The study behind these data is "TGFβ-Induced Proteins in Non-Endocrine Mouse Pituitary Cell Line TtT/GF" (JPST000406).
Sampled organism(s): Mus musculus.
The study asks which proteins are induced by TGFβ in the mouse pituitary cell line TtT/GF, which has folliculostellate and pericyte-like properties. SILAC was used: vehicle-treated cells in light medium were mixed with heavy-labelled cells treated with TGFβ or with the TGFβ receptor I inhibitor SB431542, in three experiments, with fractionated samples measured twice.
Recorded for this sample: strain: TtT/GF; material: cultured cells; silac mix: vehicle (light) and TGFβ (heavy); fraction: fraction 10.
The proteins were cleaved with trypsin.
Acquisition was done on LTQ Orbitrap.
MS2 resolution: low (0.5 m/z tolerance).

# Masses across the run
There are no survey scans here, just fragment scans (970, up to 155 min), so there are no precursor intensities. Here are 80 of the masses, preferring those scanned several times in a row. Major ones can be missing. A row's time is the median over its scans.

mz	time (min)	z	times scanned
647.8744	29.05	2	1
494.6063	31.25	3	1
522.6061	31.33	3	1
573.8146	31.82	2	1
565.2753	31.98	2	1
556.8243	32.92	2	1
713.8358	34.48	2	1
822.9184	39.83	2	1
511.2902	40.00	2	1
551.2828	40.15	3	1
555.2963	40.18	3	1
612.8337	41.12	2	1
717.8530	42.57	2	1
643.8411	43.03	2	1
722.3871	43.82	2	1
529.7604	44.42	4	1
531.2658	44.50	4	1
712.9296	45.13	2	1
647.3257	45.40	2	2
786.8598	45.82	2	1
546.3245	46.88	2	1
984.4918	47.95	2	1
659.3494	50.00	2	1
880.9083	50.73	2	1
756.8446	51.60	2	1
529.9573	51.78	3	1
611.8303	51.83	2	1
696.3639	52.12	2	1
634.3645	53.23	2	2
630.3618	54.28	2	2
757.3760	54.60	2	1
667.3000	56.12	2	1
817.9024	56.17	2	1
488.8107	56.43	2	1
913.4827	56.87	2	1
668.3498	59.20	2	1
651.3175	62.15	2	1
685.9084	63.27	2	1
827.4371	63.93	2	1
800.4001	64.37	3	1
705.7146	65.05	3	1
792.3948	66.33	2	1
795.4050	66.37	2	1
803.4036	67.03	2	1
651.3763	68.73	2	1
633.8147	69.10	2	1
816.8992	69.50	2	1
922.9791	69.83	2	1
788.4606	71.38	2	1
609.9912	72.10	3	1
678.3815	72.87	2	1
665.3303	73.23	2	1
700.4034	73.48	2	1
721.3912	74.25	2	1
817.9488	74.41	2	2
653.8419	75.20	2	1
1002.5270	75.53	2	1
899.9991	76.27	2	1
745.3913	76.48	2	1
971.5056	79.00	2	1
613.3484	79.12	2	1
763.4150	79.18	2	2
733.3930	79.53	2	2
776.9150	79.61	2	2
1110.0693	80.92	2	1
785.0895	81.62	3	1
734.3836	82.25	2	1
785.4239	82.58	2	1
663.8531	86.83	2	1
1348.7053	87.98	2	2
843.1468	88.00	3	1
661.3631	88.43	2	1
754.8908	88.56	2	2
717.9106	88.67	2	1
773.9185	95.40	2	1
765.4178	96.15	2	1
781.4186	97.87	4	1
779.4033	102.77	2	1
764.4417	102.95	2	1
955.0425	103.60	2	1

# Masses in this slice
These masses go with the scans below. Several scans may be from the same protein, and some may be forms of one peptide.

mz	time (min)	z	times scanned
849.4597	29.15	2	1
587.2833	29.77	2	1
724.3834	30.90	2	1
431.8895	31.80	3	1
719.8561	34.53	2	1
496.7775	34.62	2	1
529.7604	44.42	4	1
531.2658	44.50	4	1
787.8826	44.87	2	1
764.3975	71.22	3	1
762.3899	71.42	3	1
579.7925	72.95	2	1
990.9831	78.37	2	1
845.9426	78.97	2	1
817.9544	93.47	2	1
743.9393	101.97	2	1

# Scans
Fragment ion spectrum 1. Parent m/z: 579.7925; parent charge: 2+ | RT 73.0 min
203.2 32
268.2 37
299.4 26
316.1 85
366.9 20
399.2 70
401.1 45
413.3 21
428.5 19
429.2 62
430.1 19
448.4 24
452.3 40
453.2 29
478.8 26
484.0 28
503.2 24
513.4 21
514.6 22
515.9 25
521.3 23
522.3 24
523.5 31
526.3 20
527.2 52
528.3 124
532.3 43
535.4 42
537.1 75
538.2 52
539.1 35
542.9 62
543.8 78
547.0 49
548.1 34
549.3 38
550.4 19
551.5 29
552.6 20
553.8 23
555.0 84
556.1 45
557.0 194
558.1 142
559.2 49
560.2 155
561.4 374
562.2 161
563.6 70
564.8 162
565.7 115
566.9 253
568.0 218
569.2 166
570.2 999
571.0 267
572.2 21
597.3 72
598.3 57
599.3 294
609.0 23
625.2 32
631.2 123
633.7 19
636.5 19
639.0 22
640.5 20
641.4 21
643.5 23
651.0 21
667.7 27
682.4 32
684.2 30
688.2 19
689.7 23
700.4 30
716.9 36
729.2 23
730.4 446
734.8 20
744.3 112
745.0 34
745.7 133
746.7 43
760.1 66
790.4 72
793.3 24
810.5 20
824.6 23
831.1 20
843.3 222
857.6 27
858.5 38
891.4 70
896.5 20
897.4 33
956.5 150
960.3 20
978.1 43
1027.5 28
What it could be:
* MALLMAEMSR[+6.0201], very strong, 99%
Identified fragments: 203.2 = b2, 268.2 = y2, 316.1 = b3, 399.2 = y3, 401.1 = a4, 429.2 = b4, 430.1 = b4 13C, 528.3 = y4, 560.2 = b5, 599.3 = y5, 631.2 = b6, 730.4 = y6, 843.3 = y7, 891.4 = b8, 956.5 = y8, 1027.5 = y9

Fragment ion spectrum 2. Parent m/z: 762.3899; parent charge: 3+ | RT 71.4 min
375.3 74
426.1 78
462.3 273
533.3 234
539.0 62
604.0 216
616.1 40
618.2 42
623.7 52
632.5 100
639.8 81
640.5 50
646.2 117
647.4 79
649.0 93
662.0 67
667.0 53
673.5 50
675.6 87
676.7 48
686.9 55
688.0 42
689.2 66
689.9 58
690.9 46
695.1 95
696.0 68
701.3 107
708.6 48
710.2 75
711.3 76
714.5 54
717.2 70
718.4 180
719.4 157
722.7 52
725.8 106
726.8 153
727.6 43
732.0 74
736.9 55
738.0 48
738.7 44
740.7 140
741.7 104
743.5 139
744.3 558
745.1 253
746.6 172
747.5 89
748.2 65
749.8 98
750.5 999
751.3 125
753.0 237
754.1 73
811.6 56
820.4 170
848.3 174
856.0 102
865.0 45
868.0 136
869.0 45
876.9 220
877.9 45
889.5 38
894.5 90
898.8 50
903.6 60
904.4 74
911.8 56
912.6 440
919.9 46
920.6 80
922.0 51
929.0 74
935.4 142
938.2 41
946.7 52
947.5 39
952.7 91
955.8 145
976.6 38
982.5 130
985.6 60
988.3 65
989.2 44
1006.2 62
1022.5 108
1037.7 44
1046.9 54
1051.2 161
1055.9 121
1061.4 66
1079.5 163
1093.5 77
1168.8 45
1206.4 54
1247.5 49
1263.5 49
What it could be:
* LAMLQEHVGNLGSSSDLASTVR, very strong, 99%
Identified fragments: 462.3 = y4, 533.3 = y5, 604.0 = b11^2+, 632.5 = b12^2+, 646.2 = y6, 701.3 = y20^3+, 732.0 = y15^2+, 744.3 = y7-NH3, 820.4 = b16^2+, 848.3 = y8, 856.0 = y17-H2O^2+, 865.0 = y17^2+, 868.0 = b17-H2O^2+, 876.9 = b17^2+, 912.6 = b18^2+, 929.0 = y18^2+, 935.4 = y9, 955.8 = b19^2+, 985.6 = y19^2+, 1022.5 = y10, 1051.2 = y20^2+, 1055.9 = b21^2+, 1079.5 = y11, 1093.5 = b10, 1263.5 = b12

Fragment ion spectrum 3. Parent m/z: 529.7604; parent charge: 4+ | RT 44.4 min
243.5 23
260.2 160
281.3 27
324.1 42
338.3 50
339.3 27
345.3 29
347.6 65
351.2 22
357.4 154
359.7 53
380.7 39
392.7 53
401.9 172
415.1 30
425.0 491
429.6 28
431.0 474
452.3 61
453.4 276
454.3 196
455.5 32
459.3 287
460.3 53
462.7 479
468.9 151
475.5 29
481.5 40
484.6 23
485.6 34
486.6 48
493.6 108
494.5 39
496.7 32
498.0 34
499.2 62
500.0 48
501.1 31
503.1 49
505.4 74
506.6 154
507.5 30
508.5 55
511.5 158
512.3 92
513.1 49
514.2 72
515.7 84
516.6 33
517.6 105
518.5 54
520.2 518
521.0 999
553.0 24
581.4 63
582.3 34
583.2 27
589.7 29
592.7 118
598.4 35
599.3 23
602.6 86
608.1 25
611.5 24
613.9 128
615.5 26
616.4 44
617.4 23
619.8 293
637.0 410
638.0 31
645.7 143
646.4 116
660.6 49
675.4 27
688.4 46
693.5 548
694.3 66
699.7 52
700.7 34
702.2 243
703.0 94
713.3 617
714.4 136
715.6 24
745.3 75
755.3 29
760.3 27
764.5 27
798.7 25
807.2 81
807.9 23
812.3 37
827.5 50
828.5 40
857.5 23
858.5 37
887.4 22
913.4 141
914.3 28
What it could be:
* HGEQHEGQHYSIPLQDLK, very strong, 99%
Identified fragments: 260.2 = y2, 324.1 = b3, 357.4 = y6^2+, 401.9 = b10^3+, 431.0 = b11^3+, 521.0 = b9^2+, 602.6 = b10^2+, 616.4 = y5, 617.4 = y5 13C, 619.8 = b16^3+, 645.7 = b11^2+, 693.5 = b12-H2O^2+, 702.2 = b12^2+, 713.3 = y6, 714.4 = y6 13C, 807.2 = b14^2+, 913.4 = y8, 914.3 = y8 13C

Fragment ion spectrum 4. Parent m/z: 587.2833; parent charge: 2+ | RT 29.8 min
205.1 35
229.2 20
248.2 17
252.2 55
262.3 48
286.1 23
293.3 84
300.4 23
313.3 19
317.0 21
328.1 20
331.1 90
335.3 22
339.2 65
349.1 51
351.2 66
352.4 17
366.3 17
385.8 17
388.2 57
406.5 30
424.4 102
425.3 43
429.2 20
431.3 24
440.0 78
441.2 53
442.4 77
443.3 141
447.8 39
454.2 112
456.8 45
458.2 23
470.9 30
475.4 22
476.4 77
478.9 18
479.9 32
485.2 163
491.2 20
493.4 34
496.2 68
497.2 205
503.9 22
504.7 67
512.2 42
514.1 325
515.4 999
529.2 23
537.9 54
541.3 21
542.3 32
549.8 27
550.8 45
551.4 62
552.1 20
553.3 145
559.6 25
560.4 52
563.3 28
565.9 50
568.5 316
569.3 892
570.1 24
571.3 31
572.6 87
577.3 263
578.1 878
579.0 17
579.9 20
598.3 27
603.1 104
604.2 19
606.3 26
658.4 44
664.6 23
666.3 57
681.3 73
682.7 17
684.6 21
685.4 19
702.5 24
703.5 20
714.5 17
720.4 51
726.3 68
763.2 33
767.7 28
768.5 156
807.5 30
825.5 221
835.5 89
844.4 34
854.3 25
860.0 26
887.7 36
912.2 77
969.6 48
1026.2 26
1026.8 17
What it could be:
* FGGSGSQVDSAR[+6.0201], very strong, 99%
Identified fragments: 205.1 = b2, 252.2 = y2, 331.1 = b4-H2O, 339.2 = y3, 349.1 = b4, 388.2 = b5-H2O, 454.2 = y4, 485.2 = y10^2+, 514.1 = y11^2+, 553.3 = y5, 578.1 = parent-H2O^2+, 603.1 = b7-H2O, 681.3 = y6, 720.4 = b8, 768.5 = y7, 825.5 = y8, 835.5 = b9, 969.6 = y10

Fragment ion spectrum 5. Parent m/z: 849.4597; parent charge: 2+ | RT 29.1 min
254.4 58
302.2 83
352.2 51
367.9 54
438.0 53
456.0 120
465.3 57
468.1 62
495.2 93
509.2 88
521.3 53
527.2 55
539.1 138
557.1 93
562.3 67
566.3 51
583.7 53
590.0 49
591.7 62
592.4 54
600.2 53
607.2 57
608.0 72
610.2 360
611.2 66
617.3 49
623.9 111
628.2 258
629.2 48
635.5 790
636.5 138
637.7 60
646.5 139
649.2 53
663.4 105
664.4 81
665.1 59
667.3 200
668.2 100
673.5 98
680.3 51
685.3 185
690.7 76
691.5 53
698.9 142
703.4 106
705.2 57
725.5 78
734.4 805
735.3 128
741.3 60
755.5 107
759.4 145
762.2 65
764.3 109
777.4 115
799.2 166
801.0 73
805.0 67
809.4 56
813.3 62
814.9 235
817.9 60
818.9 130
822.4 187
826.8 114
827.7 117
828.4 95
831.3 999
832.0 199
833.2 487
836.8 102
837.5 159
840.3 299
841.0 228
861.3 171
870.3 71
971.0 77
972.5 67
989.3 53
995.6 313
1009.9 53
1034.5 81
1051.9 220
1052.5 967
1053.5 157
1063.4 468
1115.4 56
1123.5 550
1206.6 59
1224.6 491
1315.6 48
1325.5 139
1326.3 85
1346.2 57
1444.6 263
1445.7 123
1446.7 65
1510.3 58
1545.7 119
What it could be:
* TEAATTAGK[+6.0201]PEPNAVTK[+6.0201], very strong, 99%
Identified fragments: 302.2 = b3, 456.0 = b5-H2O, 521.3 = y5-NH3, 557.1 = b6-H2O, 562.3 = y11^2+, 617.3 = y6-H2O, 628.2 = b7-H2O, 629.2 = b7-H2O 13C, 635.5 = y6, 636.5 = y6 13C, 646.5 = b7, 663.4 = y13^2+, 673.5 = b14^2+, 685.3 = b8-H2O, 698.9 = y14^2+, 703.4 = b8, 734.4 = y15^2+, 764.3 = y7, 809.4 = a9, 837.5 = b9, 840.3 = parent-H2O^2+, 861.3 = y8, 995.6 = y9, 1034.5 = y10-H2O, 1052.5 = y10, 1053.5 = y10 13C, 1063.4 = b11, 1123.5 = y11, 1206.6 = y12-H2O, 1224.6 = y12, 1325.5 = y13, 1444.6 = b15, 1445.7 = b15 13C, 1545.7 = b16

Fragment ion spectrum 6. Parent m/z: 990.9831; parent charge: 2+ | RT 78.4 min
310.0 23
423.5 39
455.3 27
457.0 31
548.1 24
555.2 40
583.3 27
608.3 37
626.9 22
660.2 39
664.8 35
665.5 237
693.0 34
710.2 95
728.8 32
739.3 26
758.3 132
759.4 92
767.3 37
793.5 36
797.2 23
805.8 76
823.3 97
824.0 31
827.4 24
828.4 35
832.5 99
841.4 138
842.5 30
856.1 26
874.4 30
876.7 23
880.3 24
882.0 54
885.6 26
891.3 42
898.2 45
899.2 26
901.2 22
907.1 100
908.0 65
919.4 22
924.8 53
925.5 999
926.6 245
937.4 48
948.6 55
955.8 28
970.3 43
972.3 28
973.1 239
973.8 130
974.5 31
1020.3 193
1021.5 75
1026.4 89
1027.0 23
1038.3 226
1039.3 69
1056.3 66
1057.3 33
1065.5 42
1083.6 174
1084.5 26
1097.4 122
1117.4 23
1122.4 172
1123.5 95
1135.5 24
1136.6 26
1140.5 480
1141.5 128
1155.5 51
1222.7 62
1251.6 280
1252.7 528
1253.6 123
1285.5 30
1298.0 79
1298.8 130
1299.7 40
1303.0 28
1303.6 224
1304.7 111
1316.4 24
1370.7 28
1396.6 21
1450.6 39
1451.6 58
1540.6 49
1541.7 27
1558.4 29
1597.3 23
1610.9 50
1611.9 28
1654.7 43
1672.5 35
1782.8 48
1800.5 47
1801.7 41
What it could be:
* LSVAC[+57.0215]FYGGTPYGGQIER[+6.0201], very strong, 99%
Identified fragments: 608.3 = y5, 660.2 = b6-H2O, 665.5 = y6, 823.3 = b7-H2O, 828.4 = y7, 832.5 = y15-H2O^2+, 841.4 = b7, 842.5 = b7 13C, 880.3 = b8-H2O, 925.5 = y8, 926.6 = y8 13C, 937.4 = b9-H2O, 1026.4 = y9, 1065.5 = y10-H2O, 1083.6 = y10, 1084.5 = y10 13C, 1135.5 = b11-H2O, 1140.5 = y11, 1141.5 = y11 13C, 1303.6 = y12, 1304.7 = y12 13C, 1450.6 = y13, 1540.6 = b15-H2O, 1654.7 = b16-NH3, 1782.8 = b17-H2O

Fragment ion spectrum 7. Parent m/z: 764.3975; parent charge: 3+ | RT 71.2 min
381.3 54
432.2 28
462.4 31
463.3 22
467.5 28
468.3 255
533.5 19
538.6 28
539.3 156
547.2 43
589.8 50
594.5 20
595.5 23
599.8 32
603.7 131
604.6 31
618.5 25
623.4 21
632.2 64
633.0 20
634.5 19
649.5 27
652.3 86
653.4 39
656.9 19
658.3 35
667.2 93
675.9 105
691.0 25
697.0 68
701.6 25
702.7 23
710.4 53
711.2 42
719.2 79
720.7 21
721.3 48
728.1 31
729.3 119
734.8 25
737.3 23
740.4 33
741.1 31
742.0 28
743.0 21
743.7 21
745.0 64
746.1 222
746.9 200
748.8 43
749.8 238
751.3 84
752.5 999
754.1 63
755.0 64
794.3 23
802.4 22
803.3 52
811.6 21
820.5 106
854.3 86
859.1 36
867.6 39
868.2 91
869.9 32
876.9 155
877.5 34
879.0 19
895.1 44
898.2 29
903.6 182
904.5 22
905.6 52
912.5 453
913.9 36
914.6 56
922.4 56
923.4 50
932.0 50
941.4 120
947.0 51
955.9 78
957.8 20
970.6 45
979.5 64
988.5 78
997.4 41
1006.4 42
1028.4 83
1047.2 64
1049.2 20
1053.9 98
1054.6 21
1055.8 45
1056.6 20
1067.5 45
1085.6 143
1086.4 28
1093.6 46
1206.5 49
Relative to scan 2, this peptide measures about 6.02 Da heavier. Recurring here: that scan's b10, b11^2+, b16^2+, b17^2+ and b18^2+. Shifted by that mass: that scan's y4 to 468.3, y5 to 539.3, y6 to 652.3, y8 to 854.3, y9 to 941.4.
What it could be:
* LAMLQEHVGNLGSSSDLASTVR[+6.0201], very strong, 99%
Identified fragments: 381.3 = y3, 468.3 = y4, 539.3 = y5, 603.7 = b11^2+, 652.3 = y6, 653.4 = y6 13C, 667.2 = b13-H2O^2+ or b13-NH3^2+, 675.9 = b13^2+, 820.5 = b16^2+, 854.3 = y8, 868.2 = y17^2+ or b17-H2O^2+, 876.9 = b17^2+, 903.6 = b18-H2O^2+, 912.5 = b18^2+, 922.4 = b8, 941.4 = y9, 1028.4 = y10, 1053.9 = y20^2+, 1085.6 = y11, 1086.4 = y11 13C, 1093.6 = b10, 1206.5 = b11

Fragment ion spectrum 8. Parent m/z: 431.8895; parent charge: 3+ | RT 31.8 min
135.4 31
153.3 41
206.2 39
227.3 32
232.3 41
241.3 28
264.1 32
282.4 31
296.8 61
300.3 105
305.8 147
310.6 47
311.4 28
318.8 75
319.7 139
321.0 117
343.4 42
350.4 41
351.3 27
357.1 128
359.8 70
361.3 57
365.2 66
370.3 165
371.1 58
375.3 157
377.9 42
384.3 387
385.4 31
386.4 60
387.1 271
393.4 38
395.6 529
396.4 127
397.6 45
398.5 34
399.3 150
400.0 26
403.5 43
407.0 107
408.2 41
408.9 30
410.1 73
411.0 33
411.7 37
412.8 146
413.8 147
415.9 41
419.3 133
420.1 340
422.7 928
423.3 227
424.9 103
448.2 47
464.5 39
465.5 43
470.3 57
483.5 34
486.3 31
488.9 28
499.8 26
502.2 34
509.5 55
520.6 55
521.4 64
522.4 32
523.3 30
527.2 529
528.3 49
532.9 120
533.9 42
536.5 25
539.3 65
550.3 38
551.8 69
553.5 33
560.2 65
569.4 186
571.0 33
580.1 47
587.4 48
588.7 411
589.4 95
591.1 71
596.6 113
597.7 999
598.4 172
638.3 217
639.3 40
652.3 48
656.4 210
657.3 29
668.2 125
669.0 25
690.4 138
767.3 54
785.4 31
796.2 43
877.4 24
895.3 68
What it could be:
* VGAHGSEEGAVFK[+6.0201], very strong, 99%
Identified fragments: 300.3 = y2, 319.7 = b7^2+ or y6-H2O^2+, 365.2 = b4, 375.3 = b8-H2O^2+, 384.3 = b8^2+, 399.3 = y3, 412.8 = b9^2+, 470.3 = y4, 527.2 = y5, 528.3 = y5 13C, 569.4 = y11^2+, 597.7 = y12^2+, 638.3 = b7, 639.3 = b7 13C, 656.4 = y6, 657.3 = y6 13C, 767.3 = b8, 785.4 = y7, 895.3 = b10

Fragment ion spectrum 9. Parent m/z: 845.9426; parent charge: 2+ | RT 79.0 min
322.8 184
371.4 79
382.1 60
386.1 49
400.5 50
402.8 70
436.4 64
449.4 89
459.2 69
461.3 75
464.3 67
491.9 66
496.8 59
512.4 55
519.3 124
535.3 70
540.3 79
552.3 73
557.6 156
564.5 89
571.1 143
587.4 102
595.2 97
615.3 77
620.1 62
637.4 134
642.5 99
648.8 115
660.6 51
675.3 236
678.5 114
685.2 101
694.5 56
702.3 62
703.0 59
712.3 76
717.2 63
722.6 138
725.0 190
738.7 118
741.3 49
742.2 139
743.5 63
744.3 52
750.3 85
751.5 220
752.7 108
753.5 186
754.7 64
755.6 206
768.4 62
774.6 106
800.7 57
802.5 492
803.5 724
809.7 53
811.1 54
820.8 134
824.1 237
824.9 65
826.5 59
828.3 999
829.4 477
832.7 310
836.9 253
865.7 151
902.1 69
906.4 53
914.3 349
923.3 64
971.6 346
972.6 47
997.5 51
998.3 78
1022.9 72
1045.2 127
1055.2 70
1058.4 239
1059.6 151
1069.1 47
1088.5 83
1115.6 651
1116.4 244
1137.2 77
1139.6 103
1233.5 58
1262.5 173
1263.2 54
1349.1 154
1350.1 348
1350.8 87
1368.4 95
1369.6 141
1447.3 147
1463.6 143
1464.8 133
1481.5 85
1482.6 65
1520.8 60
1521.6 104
What it could be:
* EIVSFGSGYGGNSLLGK[+6.0201], very strong, 99%
Identified fragments: 436.4 = y4, 615.3 = b6-H2O, 637.4 = y6, 675.3 = y14^2+, 694.5 = y7, 702.3 = b7-H2O, 725.0 = y15^2+, 751.5 = y8, 752.7 = y8 13C, 836.9 = parent-H2O^2+, 914.3 = y9, 971.6 = y10, 972.6 = y10 13C, 997.5 = b10, 1058.4 = y11, 1059.6 = y11 13C, 1115.6 = y12, 1116.4 = y12 13C, 1262.5 = y13, 1463.6 = b15-H2O, 1464.8 = b15-H2O 13C, 1481.5 = b15, 1482.6 = b15 13C, 1521.6 = b16-NH3

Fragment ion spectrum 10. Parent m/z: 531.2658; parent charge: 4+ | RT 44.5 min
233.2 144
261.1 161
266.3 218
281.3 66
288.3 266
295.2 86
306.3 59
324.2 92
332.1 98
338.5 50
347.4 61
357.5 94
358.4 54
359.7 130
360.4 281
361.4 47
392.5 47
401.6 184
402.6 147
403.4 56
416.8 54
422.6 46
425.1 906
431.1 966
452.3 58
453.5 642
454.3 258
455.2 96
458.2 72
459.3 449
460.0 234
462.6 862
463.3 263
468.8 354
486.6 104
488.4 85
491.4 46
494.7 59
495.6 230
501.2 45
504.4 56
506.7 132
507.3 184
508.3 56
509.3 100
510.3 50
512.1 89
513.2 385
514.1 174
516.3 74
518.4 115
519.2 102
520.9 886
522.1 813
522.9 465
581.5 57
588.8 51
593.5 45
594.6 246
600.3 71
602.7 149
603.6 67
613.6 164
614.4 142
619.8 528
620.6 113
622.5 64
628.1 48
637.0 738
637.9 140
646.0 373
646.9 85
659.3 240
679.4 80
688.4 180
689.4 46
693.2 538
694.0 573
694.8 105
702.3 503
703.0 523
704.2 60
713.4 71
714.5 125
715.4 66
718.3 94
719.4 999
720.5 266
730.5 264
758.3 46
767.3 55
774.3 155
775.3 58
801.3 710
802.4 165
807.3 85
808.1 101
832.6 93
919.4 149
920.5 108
Relative to scan 3, this peptide measures about 6.02 Da heavier. Shared peaks include that scan's b3, b9^2+, b11^2+, b11^3+, b12^2+, b14^2+ and b16^3+. Shifted by that mass: that scan's y2 to 266.3, y5 to 622.5, y6 to 719.4, y8 to 919.4.
What it could be:
* HGEQHEGQHYSIPLQDLK[+6.0201], very strong, 99%
Identified fragments: 266.3 = y2, 295.2 = b5^2+, 324.2 = b3, 359.7 = b6^2+, 431.1 = b11^3+, 468.8 = b12^3+, 509.3 = y4, 520.9 = b9^2+, 619.8 = b16^3+, 622.5 = y5, 646.0 = b11^2+, 702.3 = b12^2+, 703.0 = y12^2+, 718.3 = b6, 719.4 = y6, 720.5 = y6 13C, 807.3 = b14^2+, 832.6 = y7, 919.4 = y8, 920.5 = y8 13C

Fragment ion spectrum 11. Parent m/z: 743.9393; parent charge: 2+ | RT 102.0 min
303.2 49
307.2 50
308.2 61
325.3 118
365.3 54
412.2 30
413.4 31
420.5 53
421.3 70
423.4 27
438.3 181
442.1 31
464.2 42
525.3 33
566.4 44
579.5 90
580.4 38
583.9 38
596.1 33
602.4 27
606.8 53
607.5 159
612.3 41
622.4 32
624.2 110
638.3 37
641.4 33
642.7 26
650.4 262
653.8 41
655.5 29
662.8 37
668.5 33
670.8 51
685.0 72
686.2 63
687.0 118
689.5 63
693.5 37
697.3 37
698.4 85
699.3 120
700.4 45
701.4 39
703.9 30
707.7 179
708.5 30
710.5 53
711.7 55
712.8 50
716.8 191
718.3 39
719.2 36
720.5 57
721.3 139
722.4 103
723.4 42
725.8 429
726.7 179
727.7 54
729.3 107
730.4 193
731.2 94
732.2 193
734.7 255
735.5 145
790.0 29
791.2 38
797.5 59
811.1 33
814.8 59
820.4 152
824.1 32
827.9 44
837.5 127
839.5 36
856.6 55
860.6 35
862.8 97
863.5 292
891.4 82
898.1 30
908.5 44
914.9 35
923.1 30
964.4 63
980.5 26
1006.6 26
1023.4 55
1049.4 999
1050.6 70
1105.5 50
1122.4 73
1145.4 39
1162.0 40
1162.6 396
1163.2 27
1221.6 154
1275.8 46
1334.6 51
What it could be:
* NPILWNVADVVIK[+6.0201], very strong, 99%
Identified fragments: 307.2 = b3-H2O, 308.2 = b3-NH3, 325.3 = b3, 365.3 = y3, 421.3 = b4-NH3, 438.3 = b4, 579.5 = y5, 580.4 = y5 13C, 624.2 = b5, 650.4 = y6, 687.0 = y12^2+, 721.3 = b6-NH3, 734.7 = parent-H2O^2+, 820.4 = b7-NH3, 837.5 = b7, 863.5 = y8, 891.4 = b8-NH3, 908.5 = b8, 1006.6 = b9-NH3, 1023.4 = b9, 1049.4 = y9, 1050.6 = y9 13C, 1105.5 = b10-NH3, 1162.6 = y10, 1221.6 = b11, 1275.8 = y11

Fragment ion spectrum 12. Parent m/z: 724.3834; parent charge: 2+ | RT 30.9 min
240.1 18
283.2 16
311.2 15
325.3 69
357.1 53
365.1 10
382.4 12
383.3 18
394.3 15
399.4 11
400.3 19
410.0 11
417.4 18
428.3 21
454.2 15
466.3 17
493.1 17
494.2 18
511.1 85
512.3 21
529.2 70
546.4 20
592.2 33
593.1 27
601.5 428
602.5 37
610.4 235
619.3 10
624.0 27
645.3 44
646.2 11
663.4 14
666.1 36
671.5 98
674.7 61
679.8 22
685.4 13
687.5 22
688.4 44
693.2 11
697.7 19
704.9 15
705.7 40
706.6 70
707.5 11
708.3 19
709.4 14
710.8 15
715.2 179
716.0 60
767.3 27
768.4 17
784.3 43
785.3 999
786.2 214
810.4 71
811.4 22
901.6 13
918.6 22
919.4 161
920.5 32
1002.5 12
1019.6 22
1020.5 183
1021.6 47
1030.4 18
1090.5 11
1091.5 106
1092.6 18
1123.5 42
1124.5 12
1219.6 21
What it could be:
* VEQATK[+6.0201]PSFESGR[+6.0201], very strong, 99%
Identified fragments: 325.3 = y3, 357.1 = b3, 428.3 = b4, 511.1 = b5-H2O, 529.2 = b5, 546.4 = y10^2+, 601.5 = y11-H2O^2+, 610.4 = y11^2+, 645.3 = b6-H2O, 674.7 = y12^2+, 688.4 = y6, 715.2 = parent-H2O^2+, 767.3 = y7-H2O, 785.3 = y7, 786.2 = y7 13C, 919.4 = y8, 920.5 = y8 13C, 1020.5 = y9, 1021.6 = y9 13C, 1091.5 = y10, 1092.6 = y10 13C, 1123.5 = b10, 1124.5 = b10 13C, 1219.6 = y11

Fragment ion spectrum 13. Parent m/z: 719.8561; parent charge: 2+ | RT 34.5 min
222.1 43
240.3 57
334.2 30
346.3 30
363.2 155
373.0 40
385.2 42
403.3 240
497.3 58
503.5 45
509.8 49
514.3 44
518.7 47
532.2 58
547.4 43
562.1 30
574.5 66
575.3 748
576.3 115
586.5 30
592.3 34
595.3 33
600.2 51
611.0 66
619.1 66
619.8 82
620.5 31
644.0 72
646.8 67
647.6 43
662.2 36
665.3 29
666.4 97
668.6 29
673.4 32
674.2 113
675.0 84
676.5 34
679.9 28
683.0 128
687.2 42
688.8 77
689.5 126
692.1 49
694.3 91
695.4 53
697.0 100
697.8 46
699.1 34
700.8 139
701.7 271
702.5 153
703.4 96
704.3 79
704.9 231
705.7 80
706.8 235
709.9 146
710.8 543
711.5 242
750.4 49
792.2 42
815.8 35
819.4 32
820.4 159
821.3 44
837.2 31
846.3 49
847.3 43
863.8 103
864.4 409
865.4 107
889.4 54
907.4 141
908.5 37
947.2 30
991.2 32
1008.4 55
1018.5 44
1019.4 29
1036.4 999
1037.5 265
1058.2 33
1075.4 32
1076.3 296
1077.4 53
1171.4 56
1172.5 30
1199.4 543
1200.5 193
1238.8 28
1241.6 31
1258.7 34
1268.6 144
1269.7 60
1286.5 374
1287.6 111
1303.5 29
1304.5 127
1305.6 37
What it could be:
* SIR[+6.0201]PDNMSEYSK[+6.0201], very strong, 99%
Identified fragments: 222.1 = y2-H2O, 240.3 = y2, 346.3 = b3-NH3, 363.2 = b3, 385.2 = y3-H2O, 403.3 = y3, 514.3 = y4-H2O, 532.2 = y4, 547.4 = a5, 575.3 = b5, 576.3 = b5 13C, 619.8 = y10^2+, 689.5 = b6, 710.8 = parent-H2O^2+, 750.4 = y6, 820.4 = b7, 821.3 = b7 13C, 846.3 = y7-H2O, 864.4 = y7, 865.4 = y7 13C, 889.4 = b8-H2O, 907.4 = b8, 908.5 = b8 13C, 1018.5 = b9-H2O, 1036.4 = b9, 1037.5 = b9 13C, 1076.3 = y9, 1077.4 = y9 13C, 1199.4 = b10, 1200.5 = b10 13C, 1268.6 = b11-H2O, 1269.7 = b11-H2O 13C, 1286.5 = b11, 1287.6 = b11 13C

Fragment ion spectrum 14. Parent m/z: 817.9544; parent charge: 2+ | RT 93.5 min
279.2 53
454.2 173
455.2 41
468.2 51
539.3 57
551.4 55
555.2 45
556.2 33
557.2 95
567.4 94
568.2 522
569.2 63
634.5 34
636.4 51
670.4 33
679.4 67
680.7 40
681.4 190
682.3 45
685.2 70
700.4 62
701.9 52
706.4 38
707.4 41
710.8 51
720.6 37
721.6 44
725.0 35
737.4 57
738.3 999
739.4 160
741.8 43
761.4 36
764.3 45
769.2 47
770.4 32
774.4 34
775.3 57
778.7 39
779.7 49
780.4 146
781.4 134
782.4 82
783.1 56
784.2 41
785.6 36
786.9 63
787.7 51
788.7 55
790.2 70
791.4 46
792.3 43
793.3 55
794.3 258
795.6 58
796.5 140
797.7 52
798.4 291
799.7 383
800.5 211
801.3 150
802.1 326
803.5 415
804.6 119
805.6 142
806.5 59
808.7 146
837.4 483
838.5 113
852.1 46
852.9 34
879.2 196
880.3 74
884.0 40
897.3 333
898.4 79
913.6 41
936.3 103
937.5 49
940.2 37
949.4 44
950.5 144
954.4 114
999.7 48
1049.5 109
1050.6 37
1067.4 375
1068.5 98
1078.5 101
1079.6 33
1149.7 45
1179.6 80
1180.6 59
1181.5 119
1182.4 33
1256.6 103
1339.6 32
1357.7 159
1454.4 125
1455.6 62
What it could be:
* SVLDAAQIVGLNC[+57.0215]LR[+6.0201], very strong, 99%
Identified fragments: 454.2 = y3, 455.2 = y3 13C, 468.2 = b5-H2O, 539.3 = b6-H2O, 557.2 = b6, 568.2 = y4, 569.2 = y4 13C, 681.4 = y5, 682.3 = y5 13C, 685.2 = b7, 738.3 = y6, 739.4 = y6 13C, 774.4 = y14^2+, 780.4 = b8-H2O, 798.4 = b8, 808.7 = parent-H2O^2+, 837.4 = y7, 838.5 = y7 13C, 897.3 = b9, 898.4 = b9 13C, 950.5 = y8, 954.4 = b10, 1049.5 = b11-H2O, 1078.5 = y9, 1079.6 = y9 13C, 1149.7 = y10, 1181.5 = b12, 1182.4 = b12 13C

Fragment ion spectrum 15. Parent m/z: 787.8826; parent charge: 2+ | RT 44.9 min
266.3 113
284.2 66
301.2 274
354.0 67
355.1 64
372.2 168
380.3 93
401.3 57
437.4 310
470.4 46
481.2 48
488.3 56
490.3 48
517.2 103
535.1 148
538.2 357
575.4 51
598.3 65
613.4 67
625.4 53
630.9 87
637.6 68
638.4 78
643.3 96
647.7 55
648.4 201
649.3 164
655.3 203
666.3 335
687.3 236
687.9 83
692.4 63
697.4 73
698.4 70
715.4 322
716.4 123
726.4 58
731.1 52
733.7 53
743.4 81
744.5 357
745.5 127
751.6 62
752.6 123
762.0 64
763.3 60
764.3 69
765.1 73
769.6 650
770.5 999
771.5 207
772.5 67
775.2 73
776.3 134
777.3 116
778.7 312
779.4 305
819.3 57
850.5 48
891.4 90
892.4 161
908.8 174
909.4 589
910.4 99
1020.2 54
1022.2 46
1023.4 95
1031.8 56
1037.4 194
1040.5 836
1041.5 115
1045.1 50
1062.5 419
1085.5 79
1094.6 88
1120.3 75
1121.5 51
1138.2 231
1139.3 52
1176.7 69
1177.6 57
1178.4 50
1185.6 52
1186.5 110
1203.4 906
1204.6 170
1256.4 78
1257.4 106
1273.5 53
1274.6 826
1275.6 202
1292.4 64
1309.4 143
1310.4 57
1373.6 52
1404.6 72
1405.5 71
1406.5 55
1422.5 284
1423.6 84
What it could be:
* NSVAYMDQQTGNLK[+6.0201], very strong, 99%
Identified fragments: 266.3 = y2, 284.2 = b3-NH3, 301.2 = b3, 354.0 = b4-H2O, 372.2 = b4, 380.3 = y3, 437.4 = y4, 517.2 = b5-H2O, 535.1 = b5, 538.2 = y5, 648.4 = b6-H2O or y6-H2O, 666.3 = b6 or y6, 687.3 = y12^2+, 764.3 = b7-NH3, 776.3 = y7-H2O, 778.7 = parent-H2O^2+, 891.4 = b8-H2O or y8-H2O, 892.4 = y8-NH3 or b8-NH3, 909.4 = y8, 910.4 = y8 13C, 1023.4 = y9-NH3, 1037.4 = b9, 1040.5 = y9, 1041.5 = y9 13C, 1120.3 = b10-H2O, 1138.2 = b10, 1139.3 = b10 13C, 1185.6 = y10-H2O, 1186.5 = y10-NH3, 1203.4 = y10, 1204.6 = y10 13C, 1274.6 = y11, 1275.6 = y11 13C, 1292.4 = b12-NH3, 1309.4 = b12, 1310.4 = b12 13C, 1373.6 = y12, 1404.6 = b13-H2O, 1422.5 = b13, 1423.6 = b13 13C

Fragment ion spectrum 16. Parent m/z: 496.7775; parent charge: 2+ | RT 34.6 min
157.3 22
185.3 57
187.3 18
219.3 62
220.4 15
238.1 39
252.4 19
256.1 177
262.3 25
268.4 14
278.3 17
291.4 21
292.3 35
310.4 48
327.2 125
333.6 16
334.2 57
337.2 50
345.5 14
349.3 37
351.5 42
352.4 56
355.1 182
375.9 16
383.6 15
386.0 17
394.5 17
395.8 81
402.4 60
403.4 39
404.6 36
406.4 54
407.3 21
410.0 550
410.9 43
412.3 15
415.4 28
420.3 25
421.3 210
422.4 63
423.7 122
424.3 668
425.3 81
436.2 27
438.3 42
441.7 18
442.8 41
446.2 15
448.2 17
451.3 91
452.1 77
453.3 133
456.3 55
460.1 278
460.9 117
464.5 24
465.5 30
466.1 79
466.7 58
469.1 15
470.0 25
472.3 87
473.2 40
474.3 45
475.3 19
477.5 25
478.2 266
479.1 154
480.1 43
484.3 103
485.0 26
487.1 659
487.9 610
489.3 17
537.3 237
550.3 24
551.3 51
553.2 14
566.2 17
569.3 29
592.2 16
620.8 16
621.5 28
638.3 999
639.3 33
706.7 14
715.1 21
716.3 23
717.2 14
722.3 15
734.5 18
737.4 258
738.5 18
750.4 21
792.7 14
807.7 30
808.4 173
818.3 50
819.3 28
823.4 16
What it could be:
* SPAVTLNER[+6.0201], very strong, 99%
Identified fragments: 238.1 = b3-H2O, 256.1 = b3, 337.2 = b4-H2O, 355.1 = b4, 395.8 = y7-H2O^2+, 424.3 = y3, 425.3 = y3 13C, 438.3 = b5-H2O, 453.3 = y8^2+, 456.3 = b5, 537.3 = y4, 551.3 = b6-H2O, 569.3 = b6, 638.3 = y5, 639.3 = y5 13C, 737.4 = y6, 738.5 = y6 13C, 808.4 = y7

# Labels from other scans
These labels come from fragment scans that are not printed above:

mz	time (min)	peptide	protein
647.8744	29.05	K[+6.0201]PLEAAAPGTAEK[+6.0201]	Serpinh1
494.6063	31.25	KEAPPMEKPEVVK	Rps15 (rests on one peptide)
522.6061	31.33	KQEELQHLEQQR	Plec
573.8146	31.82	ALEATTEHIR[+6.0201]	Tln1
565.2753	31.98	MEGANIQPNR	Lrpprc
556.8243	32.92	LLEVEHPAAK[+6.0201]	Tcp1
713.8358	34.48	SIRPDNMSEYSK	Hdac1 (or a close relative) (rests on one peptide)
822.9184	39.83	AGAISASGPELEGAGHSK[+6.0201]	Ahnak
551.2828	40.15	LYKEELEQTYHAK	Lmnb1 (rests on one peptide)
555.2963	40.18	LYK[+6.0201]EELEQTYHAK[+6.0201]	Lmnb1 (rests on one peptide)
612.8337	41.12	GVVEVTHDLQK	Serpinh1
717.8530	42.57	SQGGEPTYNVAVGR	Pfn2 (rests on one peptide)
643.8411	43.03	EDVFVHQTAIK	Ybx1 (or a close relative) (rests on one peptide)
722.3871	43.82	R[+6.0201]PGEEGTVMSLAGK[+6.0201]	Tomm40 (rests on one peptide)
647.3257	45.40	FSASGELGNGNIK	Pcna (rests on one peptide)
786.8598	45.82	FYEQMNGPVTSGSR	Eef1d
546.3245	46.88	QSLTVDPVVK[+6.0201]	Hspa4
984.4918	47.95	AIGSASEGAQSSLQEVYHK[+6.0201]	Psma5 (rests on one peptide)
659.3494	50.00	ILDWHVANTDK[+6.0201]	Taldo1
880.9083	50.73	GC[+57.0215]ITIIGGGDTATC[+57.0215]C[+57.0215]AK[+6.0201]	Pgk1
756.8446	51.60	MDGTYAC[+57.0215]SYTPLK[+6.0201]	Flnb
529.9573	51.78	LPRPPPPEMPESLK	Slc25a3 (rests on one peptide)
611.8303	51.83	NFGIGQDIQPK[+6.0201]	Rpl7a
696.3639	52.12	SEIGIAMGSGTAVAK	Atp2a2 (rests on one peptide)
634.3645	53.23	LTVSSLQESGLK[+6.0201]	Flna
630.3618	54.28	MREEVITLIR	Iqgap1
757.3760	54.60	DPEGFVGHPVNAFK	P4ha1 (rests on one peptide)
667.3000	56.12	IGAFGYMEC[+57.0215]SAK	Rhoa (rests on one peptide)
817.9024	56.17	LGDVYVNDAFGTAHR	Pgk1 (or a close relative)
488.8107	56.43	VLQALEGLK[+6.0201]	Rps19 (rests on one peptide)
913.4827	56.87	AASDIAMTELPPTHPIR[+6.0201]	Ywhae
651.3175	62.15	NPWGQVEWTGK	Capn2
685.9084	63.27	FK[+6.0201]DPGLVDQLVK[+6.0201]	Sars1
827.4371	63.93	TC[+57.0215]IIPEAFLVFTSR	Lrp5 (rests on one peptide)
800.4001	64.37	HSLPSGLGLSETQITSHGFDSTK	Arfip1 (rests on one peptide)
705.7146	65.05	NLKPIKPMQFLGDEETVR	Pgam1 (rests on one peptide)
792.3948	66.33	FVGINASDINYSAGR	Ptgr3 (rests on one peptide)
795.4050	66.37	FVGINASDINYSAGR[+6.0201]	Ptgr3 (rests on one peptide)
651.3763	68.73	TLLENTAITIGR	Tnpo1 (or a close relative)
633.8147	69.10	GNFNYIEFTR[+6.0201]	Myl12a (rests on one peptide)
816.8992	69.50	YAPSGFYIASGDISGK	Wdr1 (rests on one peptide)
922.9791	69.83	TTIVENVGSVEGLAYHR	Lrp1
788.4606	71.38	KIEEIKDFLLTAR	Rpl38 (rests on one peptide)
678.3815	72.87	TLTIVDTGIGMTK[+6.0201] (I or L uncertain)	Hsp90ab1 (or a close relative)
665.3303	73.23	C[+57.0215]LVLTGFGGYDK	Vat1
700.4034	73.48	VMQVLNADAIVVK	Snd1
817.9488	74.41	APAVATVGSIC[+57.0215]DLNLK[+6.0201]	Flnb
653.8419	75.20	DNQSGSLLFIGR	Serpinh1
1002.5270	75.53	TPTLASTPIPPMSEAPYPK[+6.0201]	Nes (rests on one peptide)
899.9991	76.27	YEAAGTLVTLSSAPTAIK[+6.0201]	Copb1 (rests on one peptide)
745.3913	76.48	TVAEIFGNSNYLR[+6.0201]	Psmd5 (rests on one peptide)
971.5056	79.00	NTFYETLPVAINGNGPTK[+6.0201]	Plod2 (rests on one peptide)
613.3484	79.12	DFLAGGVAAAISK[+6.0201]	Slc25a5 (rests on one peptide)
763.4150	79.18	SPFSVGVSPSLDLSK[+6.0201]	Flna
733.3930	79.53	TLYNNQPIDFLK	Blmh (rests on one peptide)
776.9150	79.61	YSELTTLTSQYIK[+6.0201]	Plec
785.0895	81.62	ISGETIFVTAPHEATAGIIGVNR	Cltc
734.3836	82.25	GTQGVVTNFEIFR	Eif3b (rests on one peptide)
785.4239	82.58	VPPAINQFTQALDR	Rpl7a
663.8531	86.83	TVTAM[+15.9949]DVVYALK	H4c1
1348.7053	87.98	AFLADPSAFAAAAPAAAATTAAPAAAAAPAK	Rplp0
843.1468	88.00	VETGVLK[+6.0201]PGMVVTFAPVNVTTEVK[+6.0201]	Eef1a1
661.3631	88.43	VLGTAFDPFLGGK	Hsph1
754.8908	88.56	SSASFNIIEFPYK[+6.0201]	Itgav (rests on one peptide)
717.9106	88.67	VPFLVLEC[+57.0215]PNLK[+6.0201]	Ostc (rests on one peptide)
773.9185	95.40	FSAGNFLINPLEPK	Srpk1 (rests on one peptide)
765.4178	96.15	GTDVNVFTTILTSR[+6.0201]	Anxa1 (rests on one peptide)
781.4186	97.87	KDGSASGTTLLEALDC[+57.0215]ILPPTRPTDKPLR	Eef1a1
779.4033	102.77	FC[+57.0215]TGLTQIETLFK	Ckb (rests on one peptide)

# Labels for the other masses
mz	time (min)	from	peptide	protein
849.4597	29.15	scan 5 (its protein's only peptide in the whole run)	TEAATTAGK[+6.0201]PEPNAVTK[+6.0201]	Map4 (rests on one peptide)
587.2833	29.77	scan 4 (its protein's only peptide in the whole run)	FGGSGSQVDSAR[+6.0201]	Psmd2 (rests on one peptide)
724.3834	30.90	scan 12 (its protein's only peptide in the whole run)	VEQATK[+6.0201]PSFESGR[+6.0201]	Rbmx (or a close relative) (rests on one peptide)
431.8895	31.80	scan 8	VGAHGSEEGAVFK[+6.0201]	Ckap4
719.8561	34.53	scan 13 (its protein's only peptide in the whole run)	SIR[+6.0201]PDNMSEYSK[+6.0201]	Hdac1 (or a close relative) (rests on one peptide)
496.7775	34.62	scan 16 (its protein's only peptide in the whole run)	SPAVTLNER[+6.0201]	Bclaf1 (rests on one peptide)
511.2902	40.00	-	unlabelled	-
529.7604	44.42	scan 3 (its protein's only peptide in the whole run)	HGEQHEGQHYSIPLQDLK	Dap3 (rests on one peptide)
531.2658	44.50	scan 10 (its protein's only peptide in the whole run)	HGEQHEGQHYSIPLQDLK[+6.0201]	Dap3 (rests on one peptide)
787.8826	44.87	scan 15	NSVAYMDQQTGNLK[+6.0201]	Col1a1
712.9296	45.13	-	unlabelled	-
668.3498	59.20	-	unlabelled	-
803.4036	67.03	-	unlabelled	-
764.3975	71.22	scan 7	LAMLQEHVGNLGSSSDLASTVR[+6.0201]	Ckap4
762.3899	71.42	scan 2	LAMLQEHVGNLGSSSDLASTVR	Ckap4
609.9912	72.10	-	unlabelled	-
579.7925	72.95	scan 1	MALLMAEMSR[+6.0201]	Vcl
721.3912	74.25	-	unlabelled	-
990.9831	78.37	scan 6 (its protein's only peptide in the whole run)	LSVAC[+57.0215]FYGGTPYGGQIER[+6.0201]	Ddx21 (rests on one peptide)
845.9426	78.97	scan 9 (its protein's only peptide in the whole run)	EIVSFGSGYGGNSLLGK[+6.0201]	Pck2 (rests on one peptide)
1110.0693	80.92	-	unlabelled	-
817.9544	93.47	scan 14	SVLDAAQIVGLNC[+57.0215]LR[+6.0201]	Hsph1
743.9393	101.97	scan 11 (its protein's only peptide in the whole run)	NPILWNVADVVIK[+6.0201]	Rpn2 (rests on one peptide)
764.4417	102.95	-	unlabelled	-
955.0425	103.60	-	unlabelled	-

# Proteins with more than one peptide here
- Scans 2, 7 and 8: 2 peptides of Cytoskeleton-associated protein 4 (Ckap4, Q8BMK4). These scans cover residues 362-374 and 428-449 of its 575 residues.